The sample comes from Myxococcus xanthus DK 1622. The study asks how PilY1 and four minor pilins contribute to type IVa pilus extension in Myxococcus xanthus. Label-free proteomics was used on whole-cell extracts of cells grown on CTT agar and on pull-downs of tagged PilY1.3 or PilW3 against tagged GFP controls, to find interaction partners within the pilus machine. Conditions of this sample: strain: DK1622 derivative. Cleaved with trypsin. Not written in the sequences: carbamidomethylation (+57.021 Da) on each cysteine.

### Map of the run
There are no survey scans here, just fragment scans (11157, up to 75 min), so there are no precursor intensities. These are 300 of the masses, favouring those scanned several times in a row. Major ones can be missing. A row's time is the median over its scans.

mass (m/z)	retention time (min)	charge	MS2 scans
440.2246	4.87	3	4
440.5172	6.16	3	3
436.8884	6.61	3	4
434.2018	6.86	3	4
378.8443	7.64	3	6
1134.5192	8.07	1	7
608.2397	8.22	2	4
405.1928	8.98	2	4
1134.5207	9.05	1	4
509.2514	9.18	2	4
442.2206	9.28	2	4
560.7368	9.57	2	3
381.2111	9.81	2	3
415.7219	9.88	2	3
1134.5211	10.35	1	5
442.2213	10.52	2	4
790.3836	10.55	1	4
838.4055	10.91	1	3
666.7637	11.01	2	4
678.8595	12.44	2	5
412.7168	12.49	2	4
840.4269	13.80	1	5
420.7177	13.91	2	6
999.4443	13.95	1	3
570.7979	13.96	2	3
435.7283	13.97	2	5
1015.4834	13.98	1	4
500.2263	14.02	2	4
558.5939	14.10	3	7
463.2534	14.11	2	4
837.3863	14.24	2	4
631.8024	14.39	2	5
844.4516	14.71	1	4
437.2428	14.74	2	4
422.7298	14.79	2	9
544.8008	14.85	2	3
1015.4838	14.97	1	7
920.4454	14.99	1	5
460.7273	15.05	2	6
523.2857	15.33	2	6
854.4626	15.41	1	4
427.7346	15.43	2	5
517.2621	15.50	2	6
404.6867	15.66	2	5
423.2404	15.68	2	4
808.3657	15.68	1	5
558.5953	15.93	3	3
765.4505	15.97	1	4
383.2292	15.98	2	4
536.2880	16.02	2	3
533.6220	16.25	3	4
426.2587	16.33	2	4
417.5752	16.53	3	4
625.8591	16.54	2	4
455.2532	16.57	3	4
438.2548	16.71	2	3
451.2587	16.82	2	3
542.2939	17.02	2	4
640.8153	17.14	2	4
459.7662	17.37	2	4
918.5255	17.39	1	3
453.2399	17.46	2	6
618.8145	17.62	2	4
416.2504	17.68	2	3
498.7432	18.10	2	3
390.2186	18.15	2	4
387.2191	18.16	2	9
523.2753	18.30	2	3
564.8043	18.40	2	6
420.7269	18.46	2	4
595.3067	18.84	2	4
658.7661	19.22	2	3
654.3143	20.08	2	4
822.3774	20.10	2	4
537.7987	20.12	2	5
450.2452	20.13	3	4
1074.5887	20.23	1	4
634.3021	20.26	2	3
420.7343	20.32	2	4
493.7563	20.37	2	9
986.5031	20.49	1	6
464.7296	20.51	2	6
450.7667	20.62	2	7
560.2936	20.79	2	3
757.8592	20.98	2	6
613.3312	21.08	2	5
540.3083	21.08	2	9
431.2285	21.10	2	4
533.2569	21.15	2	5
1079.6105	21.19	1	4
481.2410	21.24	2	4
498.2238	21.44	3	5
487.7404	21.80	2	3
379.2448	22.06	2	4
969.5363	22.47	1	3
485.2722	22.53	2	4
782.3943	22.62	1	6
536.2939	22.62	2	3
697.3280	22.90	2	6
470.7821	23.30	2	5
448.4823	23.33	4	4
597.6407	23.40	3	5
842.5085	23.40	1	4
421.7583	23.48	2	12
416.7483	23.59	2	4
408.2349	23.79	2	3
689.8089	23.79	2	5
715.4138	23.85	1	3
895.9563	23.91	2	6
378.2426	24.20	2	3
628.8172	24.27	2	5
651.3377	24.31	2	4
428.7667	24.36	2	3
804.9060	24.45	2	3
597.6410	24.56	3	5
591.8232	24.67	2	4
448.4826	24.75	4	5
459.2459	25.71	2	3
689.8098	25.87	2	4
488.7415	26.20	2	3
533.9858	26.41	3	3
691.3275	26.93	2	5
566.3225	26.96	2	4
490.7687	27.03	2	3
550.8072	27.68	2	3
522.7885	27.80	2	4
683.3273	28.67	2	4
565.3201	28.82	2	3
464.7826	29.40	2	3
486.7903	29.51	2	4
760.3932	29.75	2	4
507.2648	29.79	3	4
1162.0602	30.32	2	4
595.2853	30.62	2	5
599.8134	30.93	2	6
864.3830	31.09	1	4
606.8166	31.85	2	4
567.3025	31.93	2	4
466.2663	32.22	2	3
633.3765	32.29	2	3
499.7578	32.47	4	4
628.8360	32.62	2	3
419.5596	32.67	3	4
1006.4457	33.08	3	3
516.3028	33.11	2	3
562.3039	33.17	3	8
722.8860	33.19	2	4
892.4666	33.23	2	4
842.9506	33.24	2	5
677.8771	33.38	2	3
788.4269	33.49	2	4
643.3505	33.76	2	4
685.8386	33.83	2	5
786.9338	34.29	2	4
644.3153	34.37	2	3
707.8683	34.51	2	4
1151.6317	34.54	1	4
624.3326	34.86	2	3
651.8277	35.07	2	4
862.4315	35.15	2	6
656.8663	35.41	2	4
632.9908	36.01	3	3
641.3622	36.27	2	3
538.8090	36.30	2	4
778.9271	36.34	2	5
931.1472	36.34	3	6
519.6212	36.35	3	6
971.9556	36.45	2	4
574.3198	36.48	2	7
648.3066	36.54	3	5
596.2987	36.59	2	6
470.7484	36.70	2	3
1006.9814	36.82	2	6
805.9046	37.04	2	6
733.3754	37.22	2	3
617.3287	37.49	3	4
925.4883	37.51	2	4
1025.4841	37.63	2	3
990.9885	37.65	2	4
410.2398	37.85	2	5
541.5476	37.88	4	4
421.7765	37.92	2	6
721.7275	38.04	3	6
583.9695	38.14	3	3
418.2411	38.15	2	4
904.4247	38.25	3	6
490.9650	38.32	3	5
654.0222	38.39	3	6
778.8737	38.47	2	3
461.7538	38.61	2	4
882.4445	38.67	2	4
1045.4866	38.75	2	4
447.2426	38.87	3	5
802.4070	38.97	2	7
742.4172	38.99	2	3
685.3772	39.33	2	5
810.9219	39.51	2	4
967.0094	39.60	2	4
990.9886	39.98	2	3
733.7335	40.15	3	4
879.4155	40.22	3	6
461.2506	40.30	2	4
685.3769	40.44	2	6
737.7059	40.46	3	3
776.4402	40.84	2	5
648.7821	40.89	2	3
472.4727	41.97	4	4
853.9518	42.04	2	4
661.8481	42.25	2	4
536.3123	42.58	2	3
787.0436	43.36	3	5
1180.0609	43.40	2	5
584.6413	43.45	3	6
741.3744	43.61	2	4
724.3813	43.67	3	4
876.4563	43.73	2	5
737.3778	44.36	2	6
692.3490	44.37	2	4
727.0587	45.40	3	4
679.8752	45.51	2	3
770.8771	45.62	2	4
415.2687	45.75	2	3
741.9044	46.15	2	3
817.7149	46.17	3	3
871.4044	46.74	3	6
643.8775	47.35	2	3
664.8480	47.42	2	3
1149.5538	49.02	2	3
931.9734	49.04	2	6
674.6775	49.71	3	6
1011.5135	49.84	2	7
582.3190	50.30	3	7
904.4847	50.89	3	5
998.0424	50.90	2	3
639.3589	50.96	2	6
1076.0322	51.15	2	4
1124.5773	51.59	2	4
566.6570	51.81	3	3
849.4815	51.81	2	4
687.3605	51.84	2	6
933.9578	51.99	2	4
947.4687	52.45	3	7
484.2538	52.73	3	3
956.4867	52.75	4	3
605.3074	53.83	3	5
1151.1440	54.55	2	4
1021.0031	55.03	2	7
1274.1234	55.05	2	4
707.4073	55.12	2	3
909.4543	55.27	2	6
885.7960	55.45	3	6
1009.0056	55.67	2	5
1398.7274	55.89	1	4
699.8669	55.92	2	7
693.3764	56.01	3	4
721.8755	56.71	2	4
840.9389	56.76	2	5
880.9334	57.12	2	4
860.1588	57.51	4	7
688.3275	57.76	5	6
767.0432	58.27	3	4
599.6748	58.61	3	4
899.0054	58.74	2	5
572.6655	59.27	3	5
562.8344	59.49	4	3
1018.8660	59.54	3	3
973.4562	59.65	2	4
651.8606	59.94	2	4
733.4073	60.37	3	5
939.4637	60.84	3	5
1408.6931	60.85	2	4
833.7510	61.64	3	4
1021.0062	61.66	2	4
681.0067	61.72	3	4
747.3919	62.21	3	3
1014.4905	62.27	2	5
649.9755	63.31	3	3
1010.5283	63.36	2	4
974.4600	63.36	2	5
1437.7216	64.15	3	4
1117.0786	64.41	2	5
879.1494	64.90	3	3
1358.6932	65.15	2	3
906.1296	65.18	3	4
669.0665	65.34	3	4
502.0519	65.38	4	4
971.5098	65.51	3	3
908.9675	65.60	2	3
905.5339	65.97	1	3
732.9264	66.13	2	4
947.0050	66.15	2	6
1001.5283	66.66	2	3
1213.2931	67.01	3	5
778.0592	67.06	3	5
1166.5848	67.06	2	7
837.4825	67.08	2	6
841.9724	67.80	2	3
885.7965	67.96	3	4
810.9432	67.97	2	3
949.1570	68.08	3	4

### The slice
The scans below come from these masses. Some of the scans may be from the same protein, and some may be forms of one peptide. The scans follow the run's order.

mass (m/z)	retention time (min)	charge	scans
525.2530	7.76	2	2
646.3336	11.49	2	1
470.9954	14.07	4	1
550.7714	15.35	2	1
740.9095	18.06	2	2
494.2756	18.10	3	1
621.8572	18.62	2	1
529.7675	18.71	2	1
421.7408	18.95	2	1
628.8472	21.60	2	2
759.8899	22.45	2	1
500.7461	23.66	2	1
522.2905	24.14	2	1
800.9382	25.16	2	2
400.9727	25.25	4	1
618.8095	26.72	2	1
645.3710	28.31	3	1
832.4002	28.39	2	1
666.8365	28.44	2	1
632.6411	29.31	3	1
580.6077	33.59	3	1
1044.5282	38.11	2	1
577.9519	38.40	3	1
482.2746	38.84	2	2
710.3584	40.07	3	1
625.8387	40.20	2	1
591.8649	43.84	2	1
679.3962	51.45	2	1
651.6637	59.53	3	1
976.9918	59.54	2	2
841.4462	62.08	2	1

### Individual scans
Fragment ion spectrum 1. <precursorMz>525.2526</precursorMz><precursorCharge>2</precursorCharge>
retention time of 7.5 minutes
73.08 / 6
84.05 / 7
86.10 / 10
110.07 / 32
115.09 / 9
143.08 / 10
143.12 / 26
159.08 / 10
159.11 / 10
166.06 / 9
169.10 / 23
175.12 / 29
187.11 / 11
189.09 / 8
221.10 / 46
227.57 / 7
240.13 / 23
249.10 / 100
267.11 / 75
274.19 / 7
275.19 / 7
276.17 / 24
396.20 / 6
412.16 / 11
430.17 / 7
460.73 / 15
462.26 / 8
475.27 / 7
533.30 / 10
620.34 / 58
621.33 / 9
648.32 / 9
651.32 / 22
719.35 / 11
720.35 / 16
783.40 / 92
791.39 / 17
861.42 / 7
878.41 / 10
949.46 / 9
Peak assignments: y1 +R 175.12, y4 +SLS 462.26, y5 +A 533.30, y6 +S 620.34, y7 +Y 783.40, y8^2+ +H 460.73, b2 +EH 267.11, b3 +Y 430.17, b2-H2O 249.10, b3-H2O 412.16, internal SA 159.08, imm E-H2O 84.05, imm L/I 86.10, imm H 110.07
Top hit: EHYSASLSR (almost certain, 99%)

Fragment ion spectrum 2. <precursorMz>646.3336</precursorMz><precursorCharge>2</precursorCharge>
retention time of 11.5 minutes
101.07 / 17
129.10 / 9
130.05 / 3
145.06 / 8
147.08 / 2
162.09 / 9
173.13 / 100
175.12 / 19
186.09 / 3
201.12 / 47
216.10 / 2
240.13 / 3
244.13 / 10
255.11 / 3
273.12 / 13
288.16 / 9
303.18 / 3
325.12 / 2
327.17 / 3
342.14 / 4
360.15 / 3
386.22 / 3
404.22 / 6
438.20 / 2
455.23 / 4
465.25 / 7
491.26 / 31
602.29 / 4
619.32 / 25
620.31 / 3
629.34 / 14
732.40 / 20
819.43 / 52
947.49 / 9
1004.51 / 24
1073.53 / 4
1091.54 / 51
Peak assignments: y1 +R 175.12, y2 +Q 303.18, y3 +T 404.22, y4 +S 491.26, y5 +Q 619.32, y6 +L 732.40, y7 +S 819.43, y8 +Q 947.49, y9 +G 1004.51, y10 +S 1091.54, b2 +SL 201.12, b3 +S 288.16, y3-H2O 386.22, y5-NH3 602.29, y8-H2O^2+ 465.25, y10-H2O 1073.53, b4-H2O 327.17, b5-H2O 455.23, a2 173.13, internal SG 145.06, internal GQ 186.09, internal QS 216.10, internal SGQ-H2O 255.11, internal SGQ 273.12, internal SGQS 360.15, imm Q 101.07
Top hit: SLSGQSLQSTQR (almost certain, 99%)

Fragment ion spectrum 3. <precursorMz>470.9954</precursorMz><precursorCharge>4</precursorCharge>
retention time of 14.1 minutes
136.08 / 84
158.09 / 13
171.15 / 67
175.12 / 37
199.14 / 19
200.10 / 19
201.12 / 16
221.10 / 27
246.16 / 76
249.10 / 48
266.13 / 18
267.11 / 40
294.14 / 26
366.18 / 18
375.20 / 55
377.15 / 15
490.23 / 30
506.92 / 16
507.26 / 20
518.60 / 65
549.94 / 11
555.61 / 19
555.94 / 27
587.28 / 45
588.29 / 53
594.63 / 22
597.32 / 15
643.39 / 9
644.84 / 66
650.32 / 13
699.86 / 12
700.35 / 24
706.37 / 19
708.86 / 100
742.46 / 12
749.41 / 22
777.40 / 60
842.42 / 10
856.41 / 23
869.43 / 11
Peak assignments: y1 +R 175.12, y2 +A 246.16, y3 +E 375.20, y4 +D 490.23, y5 +P 587.28, y5^2+ 294.14, y8 +PAT 856.41, y10^2+ +YR 588.29, y11^2+ +L 644.84, y12^2+ +Q 708.86, y13^3+ +H 518.60, y15^3+ +VE 594.63, b2 +VV 199.14, b10^2+ 597.32, y1-NH3 158.09, y12-H2O^2+ 699.86, y12-NH3^2+ 700.35, a2 171.15, internal EH-H2O 249.10, internal HQ 266.13, internal EH 267.11, internal VEH 366.18, imm Y 136.08
Top hit: VVEHQLYRPATPDEAR (almost certain, 99%)

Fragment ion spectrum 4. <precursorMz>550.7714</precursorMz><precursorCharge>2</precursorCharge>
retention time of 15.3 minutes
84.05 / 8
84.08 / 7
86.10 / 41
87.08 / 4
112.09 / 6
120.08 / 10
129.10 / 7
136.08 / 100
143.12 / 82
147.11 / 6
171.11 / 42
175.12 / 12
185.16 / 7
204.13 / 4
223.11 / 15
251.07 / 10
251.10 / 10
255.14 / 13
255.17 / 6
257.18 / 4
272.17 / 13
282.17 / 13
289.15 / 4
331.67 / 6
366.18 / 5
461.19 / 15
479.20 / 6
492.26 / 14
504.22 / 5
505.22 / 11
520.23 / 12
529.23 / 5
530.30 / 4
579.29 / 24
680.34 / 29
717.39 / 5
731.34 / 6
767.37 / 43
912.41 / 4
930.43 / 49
Peak assignments: y1 +R 175.12, y2 +P 272.17, y4 +GY 492.26, y5 +S 579.29, y6 +T 680.34, y7 +S 767.37, y8 +Y 930.43, b2 +AV 171.11, y2-NH3 255.14, y6-H2O^2+ 331.67, a2 143.12, internal YS-CO 223.11, internal YS 251.10, imm R-NH3 112.09, imm Y 136.08
Top hit: AVYSTSGYPR (almost certain, 99%)

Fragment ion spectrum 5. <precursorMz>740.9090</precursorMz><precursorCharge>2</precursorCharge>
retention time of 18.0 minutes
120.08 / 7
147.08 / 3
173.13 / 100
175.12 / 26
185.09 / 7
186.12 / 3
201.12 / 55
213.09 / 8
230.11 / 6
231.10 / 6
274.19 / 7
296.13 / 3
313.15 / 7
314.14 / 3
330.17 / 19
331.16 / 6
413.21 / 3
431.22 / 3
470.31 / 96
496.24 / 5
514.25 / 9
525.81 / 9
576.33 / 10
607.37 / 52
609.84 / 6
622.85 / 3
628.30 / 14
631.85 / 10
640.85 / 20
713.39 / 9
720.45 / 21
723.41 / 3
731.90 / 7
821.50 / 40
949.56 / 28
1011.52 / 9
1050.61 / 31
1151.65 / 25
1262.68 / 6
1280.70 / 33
Peak assignments: y1 +R 175.12, y2 +V 274.19, y4 +PV 470.31, y5 +H 607.37, y6 +L 720.45, y7 +T 821.50, y8 +Q 949.56, y9 +T 1050.61, y9^2+ 525.81, y10 +T 1151.65, y10^2+ 576.33, y11 +E 1280.70, y11^2+ 640.85, b2 +TV 201.12, b3 +E 330.17, b4 +T 431.22, b9 1011.52, y11-H2O 1262.68, y11-H2O^2+ 631.85, b4-H2O 413.21, b5-H2O 514.25, a2 173.13, parent-H2O^2+ 731.90, internal ET-H2O 213.09, internal TQ 230.11, internal ET 231.10
Top hit: TVETTQTLHPVVR (almost certain, 99%)

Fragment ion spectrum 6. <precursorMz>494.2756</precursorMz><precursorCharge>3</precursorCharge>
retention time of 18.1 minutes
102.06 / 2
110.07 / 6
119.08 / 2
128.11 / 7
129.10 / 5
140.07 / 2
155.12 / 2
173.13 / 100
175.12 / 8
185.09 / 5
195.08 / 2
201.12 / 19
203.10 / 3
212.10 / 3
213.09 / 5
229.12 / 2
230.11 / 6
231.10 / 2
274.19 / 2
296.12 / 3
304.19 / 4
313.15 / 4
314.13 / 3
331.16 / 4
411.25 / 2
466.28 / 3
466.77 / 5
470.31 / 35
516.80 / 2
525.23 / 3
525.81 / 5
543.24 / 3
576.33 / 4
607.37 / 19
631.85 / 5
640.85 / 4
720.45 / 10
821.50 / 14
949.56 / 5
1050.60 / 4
Same neutral mass as scan 5, at another charge and at about the same time. Shared peaks include that scan's y5, y6, y7, y8, y9, y9^2+, y10^2+ and y11^2+.
Peak assignments: y1 +R 175.12, y2 +V 274.19, y4 +PV 470.31, y5 +H 607.37, y5^2+ 304.19, y6 +L 720.45, y7 +T 821.50, y7^2+ 411.25, y8 +Q 949.56, y9 +T 1050.60, y9^2+ 525.81, y10^2+ +T 576.33, y11^2+ +E 640.85, b2 +TV 201.12, y8-H2O^2+ 466.28, y8-NH3^2+ 466.77, y9-H2O^2+ 516.80, y11-H2O^2+ 631.85, a2 173.13, internal TT-H2O 185.09, internal TT 203.10, internal TQ-H2O 212.10, internal ET-H2O 213.09, internal VE 229.12, internal TQ 230.11, internal ET 231.10, internal TTQ-H2O 313.15, internal TTQ 331.16, imm E 102.06, imm H 110.07
Top hit: TVETTQTLHPVVR (almost certain, 99%)

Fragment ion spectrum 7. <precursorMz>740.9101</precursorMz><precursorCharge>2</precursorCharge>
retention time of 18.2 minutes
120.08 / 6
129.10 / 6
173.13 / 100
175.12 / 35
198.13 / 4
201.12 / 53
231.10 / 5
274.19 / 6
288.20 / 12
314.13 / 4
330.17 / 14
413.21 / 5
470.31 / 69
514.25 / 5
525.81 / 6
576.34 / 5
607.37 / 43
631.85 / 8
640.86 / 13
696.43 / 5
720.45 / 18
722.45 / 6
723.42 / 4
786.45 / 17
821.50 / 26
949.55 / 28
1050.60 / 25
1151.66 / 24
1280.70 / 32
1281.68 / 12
The same neutral mass as scan 6, in a different charge state and at about the same time. Recurring here: scan 6's y5, y6, y7, y8, y9, y9^2+, y10^2+ and y11^2+.
Peak assignments: y1 +R 175.12, y2 +V 274.19, y4 +PV 470.31, y5 +H 607.37, y6 +L 720.45, y7 +T 821.50, y8 +Q 949.55, y9 +T 1050.60, y9^2+ 525.81, y10 +T 1151.66, y10^2+ 576.34, y11 +E 1280.70, y11^2+ 640.86, b2 +TV 201.12, b3 +E 330.17, y11-H2O^2+ 631.85, b4-H2O 413.21, b5-H2O 514.25, a2 173.13, internal ET 231.10
Top hit: TVETTQTLHPVVR (almost certain, 99%)

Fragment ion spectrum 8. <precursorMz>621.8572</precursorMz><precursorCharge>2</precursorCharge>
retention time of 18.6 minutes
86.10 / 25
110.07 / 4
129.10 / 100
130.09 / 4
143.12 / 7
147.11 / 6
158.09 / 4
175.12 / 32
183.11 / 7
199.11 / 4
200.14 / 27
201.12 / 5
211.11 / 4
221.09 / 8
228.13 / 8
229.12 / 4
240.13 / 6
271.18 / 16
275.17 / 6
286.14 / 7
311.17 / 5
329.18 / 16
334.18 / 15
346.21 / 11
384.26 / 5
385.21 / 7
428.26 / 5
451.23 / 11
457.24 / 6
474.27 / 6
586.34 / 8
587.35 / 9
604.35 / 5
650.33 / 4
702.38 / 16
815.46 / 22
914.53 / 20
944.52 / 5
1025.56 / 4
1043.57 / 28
Peak assignments: y1 +K 147.11, y3 +GA 275.17, y4 +A 346.21, y5 +Q 474.27, y6 +I 587.35, y7 +D 702.38, y8 +L 815.46, y9 +V 914.53, y10 +E 1043.57, y11^2+ +K 586.34, b2 +AK 200.14, b3 +E 329.18, b10 1025.56, y1-H2O 129.10, y1-NH3 130.09, y2-NH3 201.12, y5-NH3 457.24, b2-NH3 183.11, b3-H2O 311.17, internal EV-H2O 211.11, internal EV 229.12, imm L/I 86.10
Top hit: AKEVLDIQAGAK (almost certain, 99%)

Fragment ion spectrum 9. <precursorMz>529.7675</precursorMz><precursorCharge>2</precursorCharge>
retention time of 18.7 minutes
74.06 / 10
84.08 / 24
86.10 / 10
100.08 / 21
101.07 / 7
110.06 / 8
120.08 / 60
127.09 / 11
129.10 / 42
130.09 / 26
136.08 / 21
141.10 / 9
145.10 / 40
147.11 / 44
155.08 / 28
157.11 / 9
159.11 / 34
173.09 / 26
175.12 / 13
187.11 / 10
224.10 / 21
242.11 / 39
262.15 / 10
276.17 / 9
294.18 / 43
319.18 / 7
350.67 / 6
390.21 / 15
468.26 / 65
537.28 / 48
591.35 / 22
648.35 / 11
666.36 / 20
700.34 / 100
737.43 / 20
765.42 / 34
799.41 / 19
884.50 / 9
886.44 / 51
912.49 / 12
Peak assignments: y1 +R 175.12, y2 +S 262.15, y3 +Q 390.21, y4 +F 537.28, y5 +Y 700.34, y5^2+ 350.67, y6 +V 799.41, y7 +S 886.44, b2 +AT 173.09, y1-H2O 157.11, b2-H2O 155.08, b3-H2O 242.11, a2 145.10, internal SV-CO 159.11, internal SV 187.11, imm T 74.06, imm Q 101.07, imm F 120.08, imm Y 136.08
Top hit: ATSVYFQSR (almost certain, 99%)

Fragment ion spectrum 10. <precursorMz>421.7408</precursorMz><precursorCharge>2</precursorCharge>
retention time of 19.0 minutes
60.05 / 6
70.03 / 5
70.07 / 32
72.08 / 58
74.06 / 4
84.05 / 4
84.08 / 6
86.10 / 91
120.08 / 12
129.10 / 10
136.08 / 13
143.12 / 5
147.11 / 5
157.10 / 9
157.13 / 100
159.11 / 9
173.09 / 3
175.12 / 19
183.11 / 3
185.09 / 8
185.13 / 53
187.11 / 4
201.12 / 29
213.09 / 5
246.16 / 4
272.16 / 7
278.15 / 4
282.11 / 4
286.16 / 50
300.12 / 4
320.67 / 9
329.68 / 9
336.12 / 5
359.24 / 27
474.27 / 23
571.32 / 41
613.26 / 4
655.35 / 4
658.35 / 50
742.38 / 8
Peak assignments: y1 +R 175.12, y2 +A 246.16, y3 +L 359.24, y4 +D 474.27, y5 +P 571.32, y5^2+ 286.16, y6 +S 658.35, y6^2+ 329.68, b2 +AL 185.13, b3 +S 272.16, y6-H2O^2+ 320.67, a2 157.13, internal SP-CO 157.10, internal LS-H2O 183.11, internal SP 185.09, internal LS 201.12, internal PD 213.09, internal SPD-H2O 282.11, internal SPD 300.12, imm S 60.05, imm P 70.07, imm L/I 86.10
Top hit: ALSPDLAR (almost certain, 99%)

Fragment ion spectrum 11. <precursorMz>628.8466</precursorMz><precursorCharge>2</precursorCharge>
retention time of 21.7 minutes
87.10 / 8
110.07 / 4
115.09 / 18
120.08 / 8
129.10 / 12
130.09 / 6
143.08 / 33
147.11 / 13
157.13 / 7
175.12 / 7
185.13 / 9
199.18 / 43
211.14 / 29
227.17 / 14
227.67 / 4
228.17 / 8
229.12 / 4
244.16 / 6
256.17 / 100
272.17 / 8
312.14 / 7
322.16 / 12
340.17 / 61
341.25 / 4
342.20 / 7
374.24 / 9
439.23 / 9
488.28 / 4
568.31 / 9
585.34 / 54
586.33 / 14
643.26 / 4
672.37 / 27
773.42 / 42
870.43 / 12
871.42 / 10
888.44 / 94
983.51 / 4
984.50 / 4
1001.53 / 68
Peak assignments: y1 +K 147.11, y3 +QV 374.24, y4 +N 488.28, y5 +P 585.34, y6 +S 672.37, y7 +T 773.42, y8 +D 888.44, y9 +I 1001.53, b2 +AA 143.08, b3 +I 256.17, y1-H2O 129.10, y1-NH3 130.09, y5-NH3 568.31, y8-H2O 870.43, y8-NH3 871.42, y9-H2O 983.51, y9-NH3 984.50, a2 115.09, a3 228.17, internal AI-CO 157.13, internal AI 185.13, internal II-CO 199.18, internal II 227.17, internal ID 229.12, internal IID 342.20, internal PNQV 439.23
Top hit: AAIIDTSPNQVK (almost certain, 99%)

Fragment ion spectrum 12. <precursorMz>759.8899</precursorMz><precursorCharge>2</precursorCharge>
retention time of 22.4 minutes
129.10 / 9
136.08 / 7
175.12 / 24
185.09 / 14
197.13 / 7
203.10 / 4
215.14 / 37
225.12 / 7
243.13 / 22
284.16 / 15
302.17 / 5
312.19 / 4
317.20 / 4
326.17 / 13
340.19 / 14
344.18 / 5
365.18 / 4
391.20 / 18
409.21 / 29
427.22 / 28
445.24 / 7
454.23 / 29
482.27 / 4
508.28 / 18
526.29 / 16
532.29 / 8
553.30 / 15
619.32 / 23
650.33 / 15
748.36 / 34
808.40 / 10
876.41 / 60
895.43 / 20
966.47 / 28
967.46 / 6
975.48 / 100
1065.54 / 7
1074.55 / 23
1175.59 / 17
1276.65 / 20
Peak assignments: y1 +R 175.12, y3 +AA 317.20, y5 +SQ 532.29, y6 +S 619.32, y7 +E 748.36, y8 +Q 876.41, y9 +V 975.48, y10 +V 1074.55, y11 +T 1175.59, y12 +T 1276.65, b2 +EI 243.13, b3 +T 344.18, b4 +T 445.24, b2-H2O 225.12, b3-H2O 326.17, b4-H2O 427.22, b5-H2O 526.29, a2 215.14, internal TT-H2O 185.09, internal TT 203.10, internal TTV-H2O 284.16, internal TTV 302.17
Top hit: EITTVVQESSQAAR (almost certain, 99%)

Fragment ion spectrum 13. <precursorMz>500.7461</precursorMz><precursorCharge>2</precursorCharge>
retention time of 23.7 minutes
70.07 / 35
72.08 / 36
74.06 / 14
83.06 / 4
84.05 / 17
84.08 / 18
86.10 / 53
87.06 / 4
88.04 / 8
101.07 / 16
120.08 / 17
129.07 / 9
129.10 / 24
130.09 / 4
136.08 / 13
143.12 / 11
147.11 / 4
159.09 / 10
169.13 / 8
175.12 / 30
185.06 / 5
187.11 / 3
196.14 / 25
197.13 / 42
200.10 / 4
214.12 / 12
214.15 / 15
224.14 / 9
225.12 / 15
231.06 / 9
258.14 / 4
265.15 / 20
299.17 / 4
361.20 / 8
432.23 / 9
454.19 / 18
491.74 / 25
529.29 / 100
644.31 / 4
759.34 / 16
Peak assignments: y1 +R 175.12, y2 +W 361.20, y3 +A 432.23, y4 +P 529.29, y4^2+ 265.15, y5 +D 644.31, y6 +D 759.34, b2-H2O 224.14, b2-NH3 225.12, b4-H2O 454.19, a1 101.07, a2 214.15, parent-H2O^2+ 491.74, internal DD 231.06, imm P 70.07, imm Q-NH3 84.05, imm L/I 86.10, imm D 88.04, imm W 159.09
Top hit: QLDDPAWR (almost certain, 99%)

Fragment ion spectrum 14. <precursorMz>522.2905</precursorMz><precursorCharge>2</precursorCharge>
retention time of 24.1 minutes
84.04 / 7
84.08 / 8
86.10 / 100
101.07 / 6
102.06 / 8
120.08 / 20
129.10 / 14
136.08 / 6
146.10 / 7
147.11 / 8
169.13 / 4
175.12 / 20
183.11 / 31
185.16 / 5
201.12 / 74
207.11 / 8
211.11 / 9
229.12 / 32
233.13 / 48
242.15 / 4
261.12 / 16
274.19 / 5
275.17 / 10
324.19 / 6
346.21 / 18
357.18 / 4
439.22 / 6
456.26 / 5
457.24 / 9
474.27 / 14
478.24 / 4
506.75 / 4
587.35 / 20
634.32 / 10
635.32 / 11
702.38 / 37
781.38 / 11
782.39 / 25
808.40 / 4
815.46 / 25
Relative to scan 8, this peptide measures about 199.13 Da lighter. The peaks in common include that scan's y1, y3, y4, y5, y6, y7 and y8.
Peak assignments: y1 +K 147.11, y3 +GA 275.17, y4 +A 346.21, y5 +Q 474.27, y6 +I 587.35, y7 +D 702.38, y8 +L 815.46, b2 +EV 229.12, y1-H2O 129.10, y5-NH3 457.24, b2-H2O 211.11, b3-H2O 324.19, b4-H2O 439.22, a1 102.06, a2 201.12, internal IQ 242.15, internal DIQ 357.18, imm E-H2O 84.04, imm K-NH3 84.08, imm L/I 86.10, imm Q 101.07
Top hit: EVLDIQAGAK (almost certain, 99%)

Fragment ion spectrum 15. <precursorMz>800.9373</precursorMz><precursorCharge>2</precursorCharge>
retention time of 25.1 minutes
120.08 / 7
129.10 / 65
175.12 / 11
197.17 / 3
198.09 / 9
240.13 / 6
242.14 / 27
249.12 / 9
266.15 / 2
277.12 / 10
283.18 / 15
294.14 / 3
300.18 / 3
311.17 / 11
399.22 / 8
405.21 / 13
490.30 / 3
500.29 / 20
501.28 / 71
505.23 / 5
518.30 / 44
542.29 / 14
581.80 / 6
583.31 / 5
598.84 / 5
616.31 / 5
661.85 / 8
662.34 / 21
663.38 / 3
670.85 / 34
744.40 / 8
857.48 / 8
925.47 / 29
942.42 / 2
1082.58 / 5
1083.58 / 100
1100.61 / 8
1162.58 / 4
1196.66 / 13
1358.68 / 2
Peak assignments: y1 +R 175.12, y4 +PTQ 501.28, y5 +D 616.31, y9 1083.58, y9^2+ 542.29, y10 +L 1196.66, y10^2+ 598.84, b2 +FE 277.12, b3 +K 405.21, b4 +L 518.30, b6 +PE 744.40, b7 +L 857.48, b4-H2O 500.29, b9-H2O 1082.58, a2 249.12, a4 490.30, internal PELKD 583.31, imm F 120.08
Top hit: FEKLPELKDPTQR (almost certain, 99%)

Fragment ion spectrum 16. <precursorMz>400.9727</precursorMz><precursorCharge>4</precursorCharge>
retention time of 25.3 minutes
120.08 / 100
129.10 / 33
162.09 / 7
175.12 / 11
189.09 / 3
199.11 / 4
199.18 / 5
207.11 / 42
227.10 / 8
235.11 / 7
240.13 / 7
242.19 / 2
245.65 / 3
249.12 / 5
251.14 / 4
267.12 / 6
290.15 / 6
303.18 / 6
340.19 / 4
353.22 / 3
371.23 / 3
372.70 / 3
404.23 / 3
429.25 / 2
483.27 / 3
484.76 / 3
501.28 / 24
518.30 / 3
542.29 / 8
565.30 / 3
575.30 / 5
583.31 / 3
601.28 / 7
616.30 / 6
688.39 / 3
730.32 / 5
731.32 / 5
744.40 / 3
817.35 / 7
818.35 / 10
The same neutral mass as scan 15, in a different charge state and at about the same time. The peaks in common include that scan's b4, y1, y4, y5 and y9^2+.
Peak assignments: y1 +R 175.12, y2 +Q 303.18, y3 +T 404.23, y4 +P 501.28, y4^2+ 251.14, y5 +D 616.30, y9^2+ 542.29, b4 518.30, b6^2+ +PE 372.70, b7^2+ +L 429.25, y4-H2O 483.27, y8-H2O^2+ 484.76, a2 249.12, internal PT 199.11, internal PE 227.10, internal KL 242.19, internal LPE 340.19, internal EKL-H2O 353.22, internal EKL 371.23, internal PELKD 583.31, imm F 120.08
Top hit: FEKLPELKDPTQR (almost certain, 99%)

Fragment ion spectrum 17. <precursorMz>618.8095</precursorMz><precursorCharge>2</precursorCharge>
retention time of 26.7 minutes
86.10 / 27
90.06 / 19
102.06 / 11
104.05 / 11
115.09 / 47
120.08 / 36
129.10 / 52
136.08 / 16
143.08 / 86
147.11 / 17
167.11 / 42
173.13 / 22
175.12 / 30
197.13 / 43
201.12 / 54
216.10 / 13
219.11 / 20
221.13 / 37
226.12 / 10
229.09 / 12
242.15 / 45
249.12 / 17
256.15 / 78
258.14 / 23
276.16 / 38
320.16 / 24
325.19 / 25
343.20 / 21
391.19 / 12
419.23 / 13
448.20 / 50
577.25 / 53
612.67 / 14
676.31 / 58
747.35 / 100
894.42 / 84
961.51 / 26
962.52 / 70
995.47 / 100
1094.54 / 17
Peak assignments: y1 +K 147.11, y2 +E 276.16, y3 +D 391.19, y4 +G 448.20, y5 +E 577.25, y6 +V 676.31, y7 +A 747.35, y8 +F 894.42, y9 +T 995.47, y10 +V 1094.54, b2 +AA 143.08, b3 +V 242.15, b4 +T 343.20, y1-H2O 129.10, y2-H2O 258.14, b4-H2O 325.19, a2 115.09, internal VT-CO 173.13, internal VT 201.12, internal FA 219.11, internal TF-CO 221.13, internal TF 249.12, internal TFA 320.16, internal AVTF 419.23, imm E 102.06, imm F 120.08
Top hit: AAVTFAVEGDEK (almost certain, 99%)

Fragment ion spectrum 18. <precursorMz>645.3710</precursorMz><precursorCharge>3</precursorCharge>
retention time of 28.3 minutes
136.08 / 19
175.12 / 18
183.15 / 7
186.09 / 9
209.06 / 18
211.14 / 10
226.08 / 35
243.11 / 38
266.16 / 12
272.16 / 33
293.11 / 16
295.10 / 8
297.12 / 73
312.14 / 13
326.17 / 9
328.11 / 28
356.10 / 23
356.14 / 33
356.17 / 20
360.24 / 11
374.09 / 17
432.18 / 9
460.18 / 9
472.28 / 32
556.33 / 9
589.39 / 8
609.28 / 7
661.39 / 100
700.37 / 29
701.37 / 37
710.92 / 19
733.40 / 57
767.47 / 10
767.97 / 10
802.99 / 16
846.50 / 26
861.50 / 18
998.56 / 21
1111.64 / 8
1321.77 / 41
Peak assignments: y1 +R 175.12, y3 +GK 360.24, y6 +PFE 733.40, y7 +K 861.50, y8 +H 998.56, y9 +L 1111.64, y9^2+ 556.33, y11 +PI 1321.77, y11^2+ 661.39, y12^2+ +V 710.92, y13^2+ +L 767.47, y14^2+ +A 802.99, y15^2+ +S 846.50, b2 +NQ 243.11, b2-NH3 226.08, internal PI-CO 183.15, internal PI 211.14, internal HK 266.16, internal SAL 272.16, internal PILHK 589.39, y13^2+ 13C 767.97
Top hit: NQSALVPILHKPFEGKR (almost certain, 99%)

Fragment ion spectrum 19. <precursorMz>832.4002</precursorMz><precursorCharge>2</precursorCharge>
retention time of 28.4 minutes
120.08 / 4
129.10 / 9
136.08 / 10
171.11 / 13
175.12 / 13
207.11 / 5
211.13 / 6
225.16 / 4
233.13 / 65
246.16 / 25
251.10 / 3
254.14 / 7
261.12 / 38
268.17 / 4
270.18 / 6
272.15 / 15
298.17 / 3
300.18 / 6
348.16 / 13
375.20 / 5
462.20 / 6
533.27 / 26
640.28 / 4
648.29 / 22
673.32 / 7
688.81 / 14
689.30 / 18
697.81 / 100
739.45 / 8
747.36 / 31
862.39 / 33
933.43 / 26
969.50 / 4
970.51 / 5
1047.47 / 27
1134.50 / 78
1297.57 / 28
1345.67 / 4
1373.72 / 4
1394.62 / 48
Peak assignments: y1 +R 175.12, y2 +A 246.16, y3 +E 375.20, y5 +SA 533.27, y6 +D 648.29, y7 +V 747.36, y8 +D 862.39, y9 +A 933.43, y10 +N 1047.47, y11 +S 1134.50, y12 +Y 1297.57, y13 +P 1394.62, y13^2+ 697.81, b2 +LG 171.11, b3 +V 270.18, y12-H2O^2+ 640.28, y13-H2O^2+ 688.81, y13-NH3^2+ 689.30, internal PY-CO 233.13, internal YS 251.10, internal PY 261.12, internal PYS 348.16, internal PYSN 462.20, imm Y 136.08
Top hit: LGVPYSNADVDSAEAR (almost certain, 99%)

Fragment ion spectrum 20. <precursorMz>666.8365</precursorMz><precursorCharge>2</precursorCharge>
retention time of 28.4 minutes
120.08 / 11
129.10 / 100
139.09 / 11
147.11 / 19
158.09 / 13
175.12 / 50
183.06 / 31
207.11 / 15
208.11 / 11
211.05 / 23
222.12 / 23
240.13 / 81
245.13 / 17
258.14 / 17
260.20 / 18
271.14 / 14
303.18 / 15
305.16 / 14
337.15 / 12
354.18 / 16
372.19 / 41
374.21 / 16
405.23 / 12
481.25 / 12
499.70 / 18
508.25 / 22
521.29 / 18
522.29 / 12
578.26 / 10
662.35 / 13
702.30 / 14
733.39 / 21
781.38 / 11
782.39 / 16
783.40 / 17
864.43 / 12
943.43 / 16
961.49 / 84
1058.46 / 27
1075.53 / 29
Peak assignments: y1 +K 147.11, y2 +L 260.20, y5 +CIE 662.35, y6 +A 733.39, y7 +M 864.43, y8 +P 961.49, y8^2+ 481.25, y9 +N 1075.53, b2 +EK 258.14, b3 +N 372.19, y1-H2O 129.10, b2-H2O 240.13, b3-H2O 354.18, internal PMACIE 702.30
Top hit: EKNPMACIELK (almost certain, 99%)

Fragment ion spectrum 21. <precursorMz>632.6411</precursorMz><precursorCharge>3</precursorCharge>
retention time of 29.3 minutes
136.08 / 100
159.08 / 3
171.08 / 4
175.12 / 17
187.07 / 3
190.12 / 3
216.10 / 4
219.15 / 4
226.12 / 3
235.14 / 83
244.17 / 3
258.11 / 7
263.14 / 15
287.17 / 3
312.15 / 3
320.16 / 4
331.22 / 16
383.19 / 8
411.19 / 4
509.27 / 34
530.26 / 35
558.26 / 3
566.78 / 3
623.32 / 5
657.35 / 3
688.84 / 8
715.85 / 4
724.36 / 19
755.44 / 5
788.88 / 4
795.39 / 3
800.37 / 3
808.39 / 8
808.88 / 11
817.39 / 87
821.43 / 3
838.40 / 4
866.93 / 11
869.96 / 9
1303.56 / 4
Peak assignments: y1 +R 175.12, y2 +R 331.22, y5 +PND 657.35, y8^2+ +TMK 509.27, y9^2+ +D 566.78, y10^2+ +L 623.32, y11^2+ +M 688.84, y12^2+ +A 724.36, y13^2+ +E 788.88, y14^2+ +G 817.39, y15^2+ +V 866.93, b2 +YV 263.14, b3 +G 320.16, y9-NH3^2+ 558.26, y12-NH3^2+ 715.85, y14-H2O^2+ 808.39, y14-NH3^2+ 808.88, a2 235.14, internal GE-CO 159.08, internal GE 187.07, internal GEA 258.11, imm Y 136.08
Top hit: YVGEAMLDTMKPNDRR (almost certain, 99%)

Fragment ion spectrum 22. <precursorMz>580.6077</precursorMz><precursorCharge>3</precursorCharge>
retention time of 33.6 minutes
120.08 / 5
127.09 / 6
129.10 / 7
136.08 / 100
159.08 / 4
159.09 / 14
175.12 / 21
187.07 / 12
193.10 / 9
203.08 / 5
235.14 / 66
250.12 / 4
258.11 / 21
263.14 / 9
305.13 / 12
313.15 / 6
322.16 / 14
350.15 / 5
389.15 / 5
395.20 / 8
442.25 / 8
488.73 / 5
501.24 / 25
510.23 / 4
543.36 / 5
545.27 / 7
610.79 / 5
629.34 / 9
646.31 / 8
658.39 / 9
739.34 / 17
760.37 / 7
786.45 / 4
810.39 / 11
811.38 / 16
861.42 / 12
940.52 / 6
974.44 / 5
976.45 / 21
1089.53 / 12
Relative to scan 21, this peptide measures about 156.10 Da lighter. Recurring here: scan 21's b2 and y1. Shifted by that mass, divided by the ion's charge: scan 21's y5 to 501.24 (y4 here), y9^2+ to 488.73 (y8^2+ here), y10^2+ to 545.27 (y9^2+ here), y11^2+ to 610.79 (y10^2+ here), y12^2+ to 646.31 (y11^2+ here).
Peak assignments: y1 +R 175.12, y4 +PND 501.24, y5 +K 629.34, y6 +M 760.37, y7 +T 861.42, y8 +D 976.45, y8^2+ 488.73, y9 +L 1089.53, y9^2+ 545.27, y10^2+ +M 610.79, y11^2+ +A 646.31, y13^2+ +GE 739.34, b2 +YV 263.14, a2 235.14, internal GE-CO 159.08, internal GE 187.07, internal AM 203.08, internal GEA 258.11, internal GEAM 389.15, imm Y 136.08
Top hit: YVGEAMLDTMKPNDR (almost certain, 99%)

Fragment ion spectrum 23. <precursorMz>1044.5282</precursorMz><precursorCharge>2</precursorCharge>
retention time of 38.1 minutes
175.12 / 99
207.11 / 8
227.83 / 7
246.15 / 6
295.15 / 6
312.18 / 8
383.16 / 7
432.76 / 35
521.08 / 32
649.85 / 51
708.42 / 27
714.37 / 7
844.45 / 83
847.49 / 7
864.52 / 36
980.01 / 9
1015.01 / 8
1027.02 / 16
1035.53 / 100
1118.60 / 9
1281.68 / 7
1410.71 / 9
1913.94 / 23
Peak assignments: y1 +R 175.12, y2 +H 312.18, y6 708.42, y7 +R 864.52, y11^2+ 649.85, y12^2+ +E 714.37, y14^2+ +LF 844.45, y17^2+ +VGD 980.01, b17 1913.94, y2-NH3 295.15, y7-NH3 847.49, y10-NH3 1118.60, y11-NH3 1281.68, y12-NH3 1410.71, b4-H2O 383.16, parent-H2O^2+ 1035.53
Top hit: EVGDLFEYGVDRPVTVHR (highly likely, 90%)

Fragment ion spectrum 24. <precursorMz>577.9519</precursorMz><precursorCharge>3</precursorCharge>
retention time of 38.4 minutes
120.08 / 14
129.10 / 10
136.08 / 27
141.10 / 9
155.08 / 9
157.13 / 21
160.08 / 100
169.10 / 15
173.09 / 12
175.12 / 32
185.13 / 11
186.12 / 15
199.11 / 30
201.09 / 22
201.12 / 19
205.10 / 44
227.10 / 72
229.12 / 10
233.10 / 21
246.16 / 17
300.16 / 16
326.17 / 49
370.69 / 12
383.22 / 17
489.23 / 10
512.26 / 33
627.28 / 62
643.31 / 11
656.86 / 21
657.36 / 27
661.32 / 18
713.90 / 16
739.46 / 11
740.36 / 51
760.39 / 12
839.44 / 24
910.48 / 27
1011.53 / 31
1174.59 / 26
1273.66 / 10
Peak assignments: y1 +R 175.12, y3 +AH 383.22, y4 +E 512.26, y5 +D 627.28, y6 +I 740.36, y6^2+ 370.69, y7 +V 839.44, y8 +A 910.48, y9 +T 1011.53, y10 +Y 1174.59, y11 +V 1273.66, b2 +MT 233.10, a2 205.10, internal TA-H2O 155.08, internal TA 173.09, internal TP 199.11, internal EA 201.09, internal EV-CO 201.12, internal PE 227.10, internal EV 229.12, internal PEV 326.17, internal PEVY 489.23, internal PEVYTA 661.32, imm Y 136.08
Top hit: MTPEVYTAVIDEAHR (almost certain, 99%)

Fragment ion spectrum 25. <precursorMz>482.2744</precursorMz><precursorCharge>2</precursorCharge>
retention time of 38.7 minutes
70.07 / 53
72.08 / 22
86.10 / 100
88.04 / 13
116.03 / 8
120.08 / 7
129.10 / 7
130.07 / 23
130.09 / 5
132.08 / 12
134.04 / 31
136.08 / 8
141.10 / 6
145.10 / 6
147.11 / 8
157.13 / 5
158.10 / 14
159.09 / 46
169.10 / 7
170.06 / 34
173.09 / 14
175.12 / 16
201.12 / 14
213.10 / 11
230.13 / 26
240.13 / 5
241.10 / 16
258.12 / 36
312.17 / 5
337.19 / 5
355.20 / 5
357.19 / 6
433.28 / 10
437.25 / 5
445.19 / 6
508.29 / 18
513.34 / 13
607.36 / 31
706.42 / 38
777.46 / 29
Peak assignments: y1 +R 175.12, y3 +YV 437.25, y4 +A 508.29, y5 +V 607.36, y6 +V 706.42, y7 +A 777.46, b2 +WA 258.12, b3 +V 357.19, a2 230.13, imm V 72.08, imm Y 136.08, imm W 159.09
Top hit: WAVVAYVR (almost certain, 99%)

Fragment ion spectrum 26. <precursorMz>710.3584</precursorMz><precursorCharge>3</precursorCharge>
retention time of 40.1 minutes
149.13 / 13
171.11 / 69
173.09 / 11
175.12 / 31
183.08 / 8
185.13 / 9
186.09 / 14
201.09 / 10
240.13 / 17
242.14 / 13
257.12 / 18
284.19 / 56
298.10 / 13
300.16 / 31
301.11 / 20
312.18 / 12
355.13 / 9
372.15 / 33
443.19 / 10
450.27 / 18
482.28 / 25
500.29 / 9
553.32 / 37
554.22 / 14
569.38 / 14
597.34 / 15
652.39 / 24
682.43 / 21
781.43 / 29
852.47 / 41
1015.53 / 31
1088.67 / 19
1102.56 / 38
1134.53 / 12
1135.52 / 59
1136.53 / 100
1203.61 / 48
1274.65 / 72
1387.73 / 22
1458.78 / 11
Peak assignments: y1 +R 175.12, y2 +H 312.18, y4 +GL 482.28, y5 +A 553.32, y6 +V 652.39, y7 +E 781.43, y8 +A 852.47, y9 +Y 1015.53, y10 +S 1102.56, y11 +T 1203.61, y12 +A 1274.65, y13 +I 1387.73, y14 +A 1458.78, b2 +AV 171.11, b3 +E 300.16, internal AT 173.09, internal EA-H2O 183.08, internal AI 185.13, internal GQ 186.09, internal EA 201.09, internal GQA 257.12, internal DGQ 301.11, internal ADGQ 372.15
Top hit: AVEADGQAIATSYAEVAGLHR (almost certain, 99%)

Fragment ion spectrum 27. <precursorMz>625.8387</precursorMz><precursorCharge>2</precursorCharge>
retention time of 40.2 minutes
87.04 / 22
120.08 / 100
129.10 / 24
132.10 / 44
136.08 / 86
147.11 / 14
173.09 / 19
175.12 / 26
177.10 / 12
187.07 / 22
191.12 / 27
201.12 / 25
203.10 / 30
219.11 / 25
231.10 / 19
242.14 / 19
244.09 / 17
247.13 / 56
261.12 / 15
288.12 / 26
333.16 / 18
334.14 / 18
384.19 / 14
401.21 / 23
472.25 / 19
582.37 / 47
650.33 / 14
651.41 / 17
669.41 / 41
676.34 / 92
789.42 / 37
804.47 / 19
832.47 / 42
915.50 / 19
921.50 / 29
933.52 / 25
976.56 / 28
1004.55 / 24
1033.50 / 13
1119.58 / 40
Peak assignments: y1 +L 132.10, y2 +D 247.13, b5 582.37, b6 +S 669.41, b7 +Y 832.47, b8 +T 933.52, b9 +A 1004.55, b10 +D 1119.58, b8-H2O 915.50, a7 804.47, a9 976.56, internal TAD 288.12, imm Y 136.08
Top hit: RIQALSYTADL (almost certain, 99%)

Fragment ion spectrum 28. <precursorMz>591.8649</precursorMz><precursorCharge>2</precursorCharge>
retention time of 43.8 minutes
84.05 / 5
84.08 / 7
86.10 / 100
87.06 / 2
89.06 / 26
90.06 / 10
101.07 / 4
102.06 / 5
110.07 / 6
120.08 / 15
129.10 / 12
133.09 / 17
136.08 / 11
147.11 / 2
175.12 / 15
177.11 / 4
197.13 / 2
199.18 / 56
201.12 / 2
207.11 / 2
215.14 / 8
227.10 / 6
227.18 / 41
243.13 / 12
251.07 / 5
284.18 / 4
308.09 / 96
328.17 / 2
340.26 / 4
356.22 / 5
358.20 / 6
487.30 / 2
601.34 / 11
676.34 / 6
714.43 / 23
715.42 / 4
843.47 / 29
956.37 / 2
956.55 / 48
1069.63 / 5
Peak assignments: y1 +R 175.12, y4 +QAI 487.30, y5 +N 601.34, y6 +I 714.43, y7 +E 843.47, y8 +L 956.55, y9 +L 1069.63, b2 +IL 227.18, b3 +L 340.26, a2 199.18, internal LE-CO 215.14, internal LE 243.13, internal LLE 356.22, imm E-H2O 84.05, imm L/I 86.10, imm N 87.06, imm Q 101.07, imm E 102.06
Top hit: ILLEINQAIR (almost certain, 99%)

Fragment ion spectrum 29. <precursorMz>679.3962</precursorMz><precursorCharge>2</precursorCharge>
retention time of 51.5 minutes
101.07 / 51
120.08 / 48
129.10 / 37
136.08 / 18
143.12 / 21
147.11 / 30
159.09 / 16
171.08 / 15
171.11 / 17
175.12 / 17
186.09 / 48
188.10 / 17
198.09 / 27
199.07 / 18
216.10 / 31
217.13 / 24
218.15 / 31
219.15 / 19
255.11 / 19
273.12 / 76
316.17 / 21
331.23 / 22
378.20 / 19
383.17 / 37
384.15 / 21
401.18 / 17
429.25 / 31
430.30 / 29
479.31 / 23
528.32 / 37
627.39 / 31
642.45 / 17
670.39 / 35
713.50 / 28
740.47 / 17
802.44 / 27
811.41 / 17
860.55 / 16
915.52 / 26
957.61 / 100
Peak assignments: y1 +K 147.11, y2 +A 218.15, y3 +L 331.23, y4 +V 430.30, y6 +LV 642.45, y7 +A 713.50, y8 +F 860.55, y9 +P 957.61, y9^2+ 479.31, b2 +QS 216.10, b3 +G 273.12, b4 +Q 401.18, y1-H2O 129.10, b2-H2O 198.09, b2-NH3 199.07, b3-H2O 255.11, b4-H2O 383.17, b4-NH3 384.15, b8-H2O 811.41, a1 101.07, a2 188.10, parent-H2O^2+ 670.39, internal GQ 186.09, internal PFA 316.17, internal PFAL 429.25, internal PFALV 528.32, internal PFALVV 627.39, imm F 120.08
Top hit: QSGQPFALVVLAK (almost certain, 99%)

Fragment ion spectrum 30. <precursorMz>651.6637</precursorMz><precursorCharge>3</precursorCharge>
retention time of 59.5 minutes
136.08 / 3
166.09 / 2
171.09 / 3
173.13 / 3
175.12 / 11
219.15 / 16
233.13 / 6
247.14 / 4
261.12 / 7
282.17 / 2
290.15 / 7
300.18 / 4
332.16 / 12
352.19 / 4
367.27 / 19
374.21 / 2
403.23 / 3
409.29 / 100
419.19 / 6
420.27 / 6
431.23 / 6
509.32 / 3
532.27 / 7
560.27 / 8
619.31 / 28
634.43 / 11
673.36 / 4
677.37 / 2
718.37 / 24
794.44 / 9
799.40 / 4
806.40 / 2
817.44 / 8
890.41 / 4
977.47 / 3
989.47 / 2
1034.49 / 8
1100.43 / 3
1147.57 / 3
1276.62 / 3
Peak assignments: y1 +R 175.12, y2 +D 290.15, y3 +E 419.19, y4 +I 532.27, y5 +S 619.31, y6 +V 718.37, y7 +V 817.44, y8 +C 977.47, y9 +G 1034.49, y10 +L 1147.57, y11 +E 1276.62, b2 +FV 247.14, b6 677.37, b7 +E 806.40, a2 219.15, internal PYA 332.16, internal VPYA 431.23, internal PYAVE 560.27, internal PYAVEL 673.36, imm Y 136.08
Top hit: FVPYAVELGCVVSIEDR (almost certain, 99%)

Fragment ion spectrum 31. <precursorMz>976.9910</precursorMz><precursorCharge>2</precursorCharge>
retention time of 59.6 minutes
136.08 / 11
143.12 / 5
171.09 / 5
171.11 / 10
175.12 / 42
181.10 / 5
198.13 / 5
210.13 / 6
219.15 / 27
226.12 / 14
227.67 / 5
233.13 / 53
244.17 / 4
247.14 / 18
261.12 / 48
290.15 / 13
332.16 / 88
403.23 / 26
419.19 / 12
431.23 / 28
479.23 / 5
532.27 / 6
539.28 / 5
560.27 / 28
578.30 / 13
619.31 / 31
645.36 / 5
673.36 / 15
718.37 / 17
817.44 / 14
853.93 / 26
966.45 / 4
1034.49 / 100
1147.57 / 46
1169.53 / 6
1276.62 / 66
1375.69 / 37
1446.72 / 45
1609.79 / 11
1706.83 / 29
Same neutral mass as scan 30, in a different charge state and at about the same time. Recurring here: scan 30's y3, y4, y5, y6, y7, y9, y10 and y11.
Peak assignments: y1 +R 175.12, y2 +D 290.15, y3 +E 419.19, y4 +I 532.27, y5 +S 619.31, y6 +V 718.37, y7 +V 817.44, y9 +GC 1034.49, y10 +L 1147.57, y11 +E 1276.62, y12 +V 1375.69, y13 +A 1446.72, y14 +Y 1609.79, y15 +P 1706.83, y15^2+ 853.93, b2 +FV 247.14, b5 +PYA 578.30, a2 219.15, internal AV-CO 143.12, internal AV 171.11, internal PY-CO 233.13, internal PY 261.12, internal PYA 332.16, internal PYAVE 560.27, internal PYAVEL 673.36, imm Y 136.08
Top hit: FVPYAVELGCVVSIEDR (almost certain, 99%)

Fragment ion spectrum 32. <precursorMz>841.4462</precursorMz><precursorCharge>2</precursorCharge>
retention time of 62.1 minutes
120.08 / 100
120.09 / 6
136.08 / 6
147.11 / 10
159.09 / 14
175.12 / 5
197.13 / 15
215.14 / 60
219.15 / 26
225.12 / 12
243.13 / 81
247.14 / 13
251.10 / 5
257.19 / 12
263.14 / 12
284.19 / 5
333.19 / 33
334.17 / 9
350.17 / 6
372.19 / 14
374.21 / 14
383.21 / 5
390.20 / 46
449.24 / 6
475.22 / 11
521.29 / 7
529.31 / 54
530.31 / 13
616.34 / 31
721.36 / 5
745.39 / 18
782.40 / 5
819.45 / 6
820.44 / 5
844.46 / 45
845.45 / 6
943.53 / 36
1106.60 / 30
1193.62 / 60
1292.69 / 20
Peak assignments: y1 +K 147.11, y2 +W 333.19, y4 +PV 529.31, y5 +S 616.34, y6 +E 745.39, y7 +V 844.46, y8 +V 943.53, y9 +Y 1106.60, y10 +S 1193.62, y11 +V 1292.69, b2 +EL 243.13, b3 +F 390.20, b2-H2O 225.12, b3-H2O 372.19, b6-H2O 721.36, a2 215.14, internal PV 197.13, internal FV-CO 219.15, internal FV 247.14, internal SY 251.10, internal YV 263.14, internal FVS 334.17, internal VSY 350.17, internal PVW 383.21, internal VSYV 449.24, imm F 120.08, imm Y 136.08, imm W 159.09
Top hit: ELFVSYVVESPVWK (almost certain, 99%)

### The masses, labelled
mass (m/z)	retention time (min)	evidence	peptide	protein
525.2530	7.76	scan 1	EHYSASLSR	Arginine N-succinyltransferase (Q1CYE6)
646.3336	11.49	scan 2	SLSGQSLQSTQR	Methyl-accepting chemotaxis protein (Q1DFW6)
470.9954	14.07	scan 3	VVEHQLYRPATPDEAR	M38 (Beta-aspartyl dipeptidase) family protein (Q1D9T0)
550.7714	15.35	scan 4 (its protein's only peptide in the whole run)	AVYSTSGYPR	Uncharacterized protein (Q1D8Y2) (rests on one peptide)
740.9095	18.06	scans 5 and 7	TVETTQTLHPVVR	Outer membrane protein beta-barrel domain-containing protein (Q1D1M2)
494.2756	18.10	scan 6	TVETTQTLHPVVR	Outer membrane protein beta-barrel domain-containing protein (Q1D1M2)
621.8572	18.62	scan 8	AKEVLDIQAGAK	Arginine N-succinyltransferase (Q1CYE6)
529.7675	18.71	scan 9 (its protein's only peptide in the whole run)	ATSVYFQSR	DUF192 domain-containing protein (Q1DAP9) (rests on one peptide)
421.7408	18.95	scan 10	ALSPDLAR	M38 (Beta-aspartyl dipeptidase) family protein (Q1D9T0)
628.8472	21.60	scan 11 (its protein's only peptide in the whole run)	AAIIDTSPNQVK	Lipoprotein (Q1CXC5) (rests on one peptide)
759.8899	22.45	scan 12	EITTVVQESSQAAR	Methyl-accepting chemotaxis protein (Q1DFW6)
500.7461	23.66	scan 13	QLDDPAWR	M38 (Beta-aspartyl dipeptidase) family protein (Q1D9T0)
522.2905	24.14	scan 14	EVLDIQAGAK	Arginine N-succinyltransferase (Q1CYE6)
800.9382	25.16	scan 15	FEKLPELKDPTQR	Cytochrome c family protein (Q1CZF6)
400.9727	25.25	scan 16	FEKLPELKDPTQR	Cytochrome c family protein (Q1CZF6)
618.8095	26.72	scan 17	AAVTFAVEGDEK	Methyl-accepting chemotaxis protein (Q1DFW6)
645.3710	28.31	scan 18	NQSALVPILHKPFEGKR	DUF4139 domain-containing protein (Q1DEJ8)
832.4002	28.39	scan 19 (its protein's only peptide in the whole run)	LGVPYSNADVDSAEAR	ccoNO (rests on one peptide)
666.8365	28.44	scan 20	EKNPMACIELK	DUF4139 domain-containing protein (Q1DEJ8)
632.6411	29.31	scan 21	YVGEAMLDTMKPNDRR	DUF4139 domain-containing protein (Q1DEJ8)
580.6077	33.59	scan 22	YVGEAMLDTMKPNDR	DUF4139 domain-containing protein (Q1DEJ8)
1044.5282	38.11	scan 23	EVGDLFEYGVDRPVTVHR	DUF4139 domain-containing protein (Q1DEJ8)
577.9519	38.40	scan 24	MTPEVYTAVIDEAHR	M38 (Beta-aspartyl dipeptidase) family protein (Q1D9T0)
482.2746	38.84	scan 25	WAVVAYVR	Cytochrome c family protein (Q1CZF6)
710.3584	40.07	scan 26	AVEADGQAIATSYAEVAGLHR	Methyl-accepting chemotaxis protein (Q1DFW6)
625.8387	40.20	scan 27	RIQALSYTADL	DUF4139 domain-containing protein (Q1DEJ8)
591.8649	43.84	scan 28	ILLEINQAIR	Methyl-accepting chemotaxis protein (Q1DFW6)
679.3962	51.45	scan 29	QSGQPFALVVLAK	Efflux transporter, HAE1 family, MFP subunit (Q1D2D7)
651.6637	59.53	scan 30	FVPYAVELGCVVSIEDR	DUF4139 domain-containing protein (Q1DEJ8)
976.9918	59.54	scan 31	FVPYAVELGCVVSIEDR	DUF4139 domain-containing protein (Q1DEJ8)
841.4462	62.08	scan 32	ELFVSYVVESPVWK	DUF4139 domain-containing protein (Q1DEJ8)

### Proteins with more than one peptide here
- Scans 1, 8 and 14: 3 peptides of Arginine N-succinyltransferase (MXAN_6454, Q1CYE6). These scans cover residues 95-103 and 323-334 of its 341 residues.
- Scans 2, 12, 17, 26 and 28: 5 peptides of Methyl-accepting chemotaxis protein (MXAN_0174, Q1DFW6). These scans cover residues 121-132, 154-174, 404-415, 419-428 and 457-470 of its 530 residues.
- Scans 3, 10, 13 and 24: 4 peptides of M38 (Beta-aspartyl dipeptidase) family protein (MXAN_2373, Q1D9T0). These scans cover residues 182-197, 226-240 and 318-333 of its 467 residues.
- Scans 15, 16 and 25: 2 peptides of Cytochrome c family protein (MXAN_6082, Q1CZF6). These scans cover residues 60-72 and 169-176 of its 197 residues.
- Scans 18, 20, 21, 22, 23, 27, 30, 31 and 32: 8 peptides of DUF4139 domain-containing protein (MXAN_0657, Q1DEJ8). These scans cover residues 203-216, 357-391, 401-411, 431-463 and 671-681 of its 681 residues.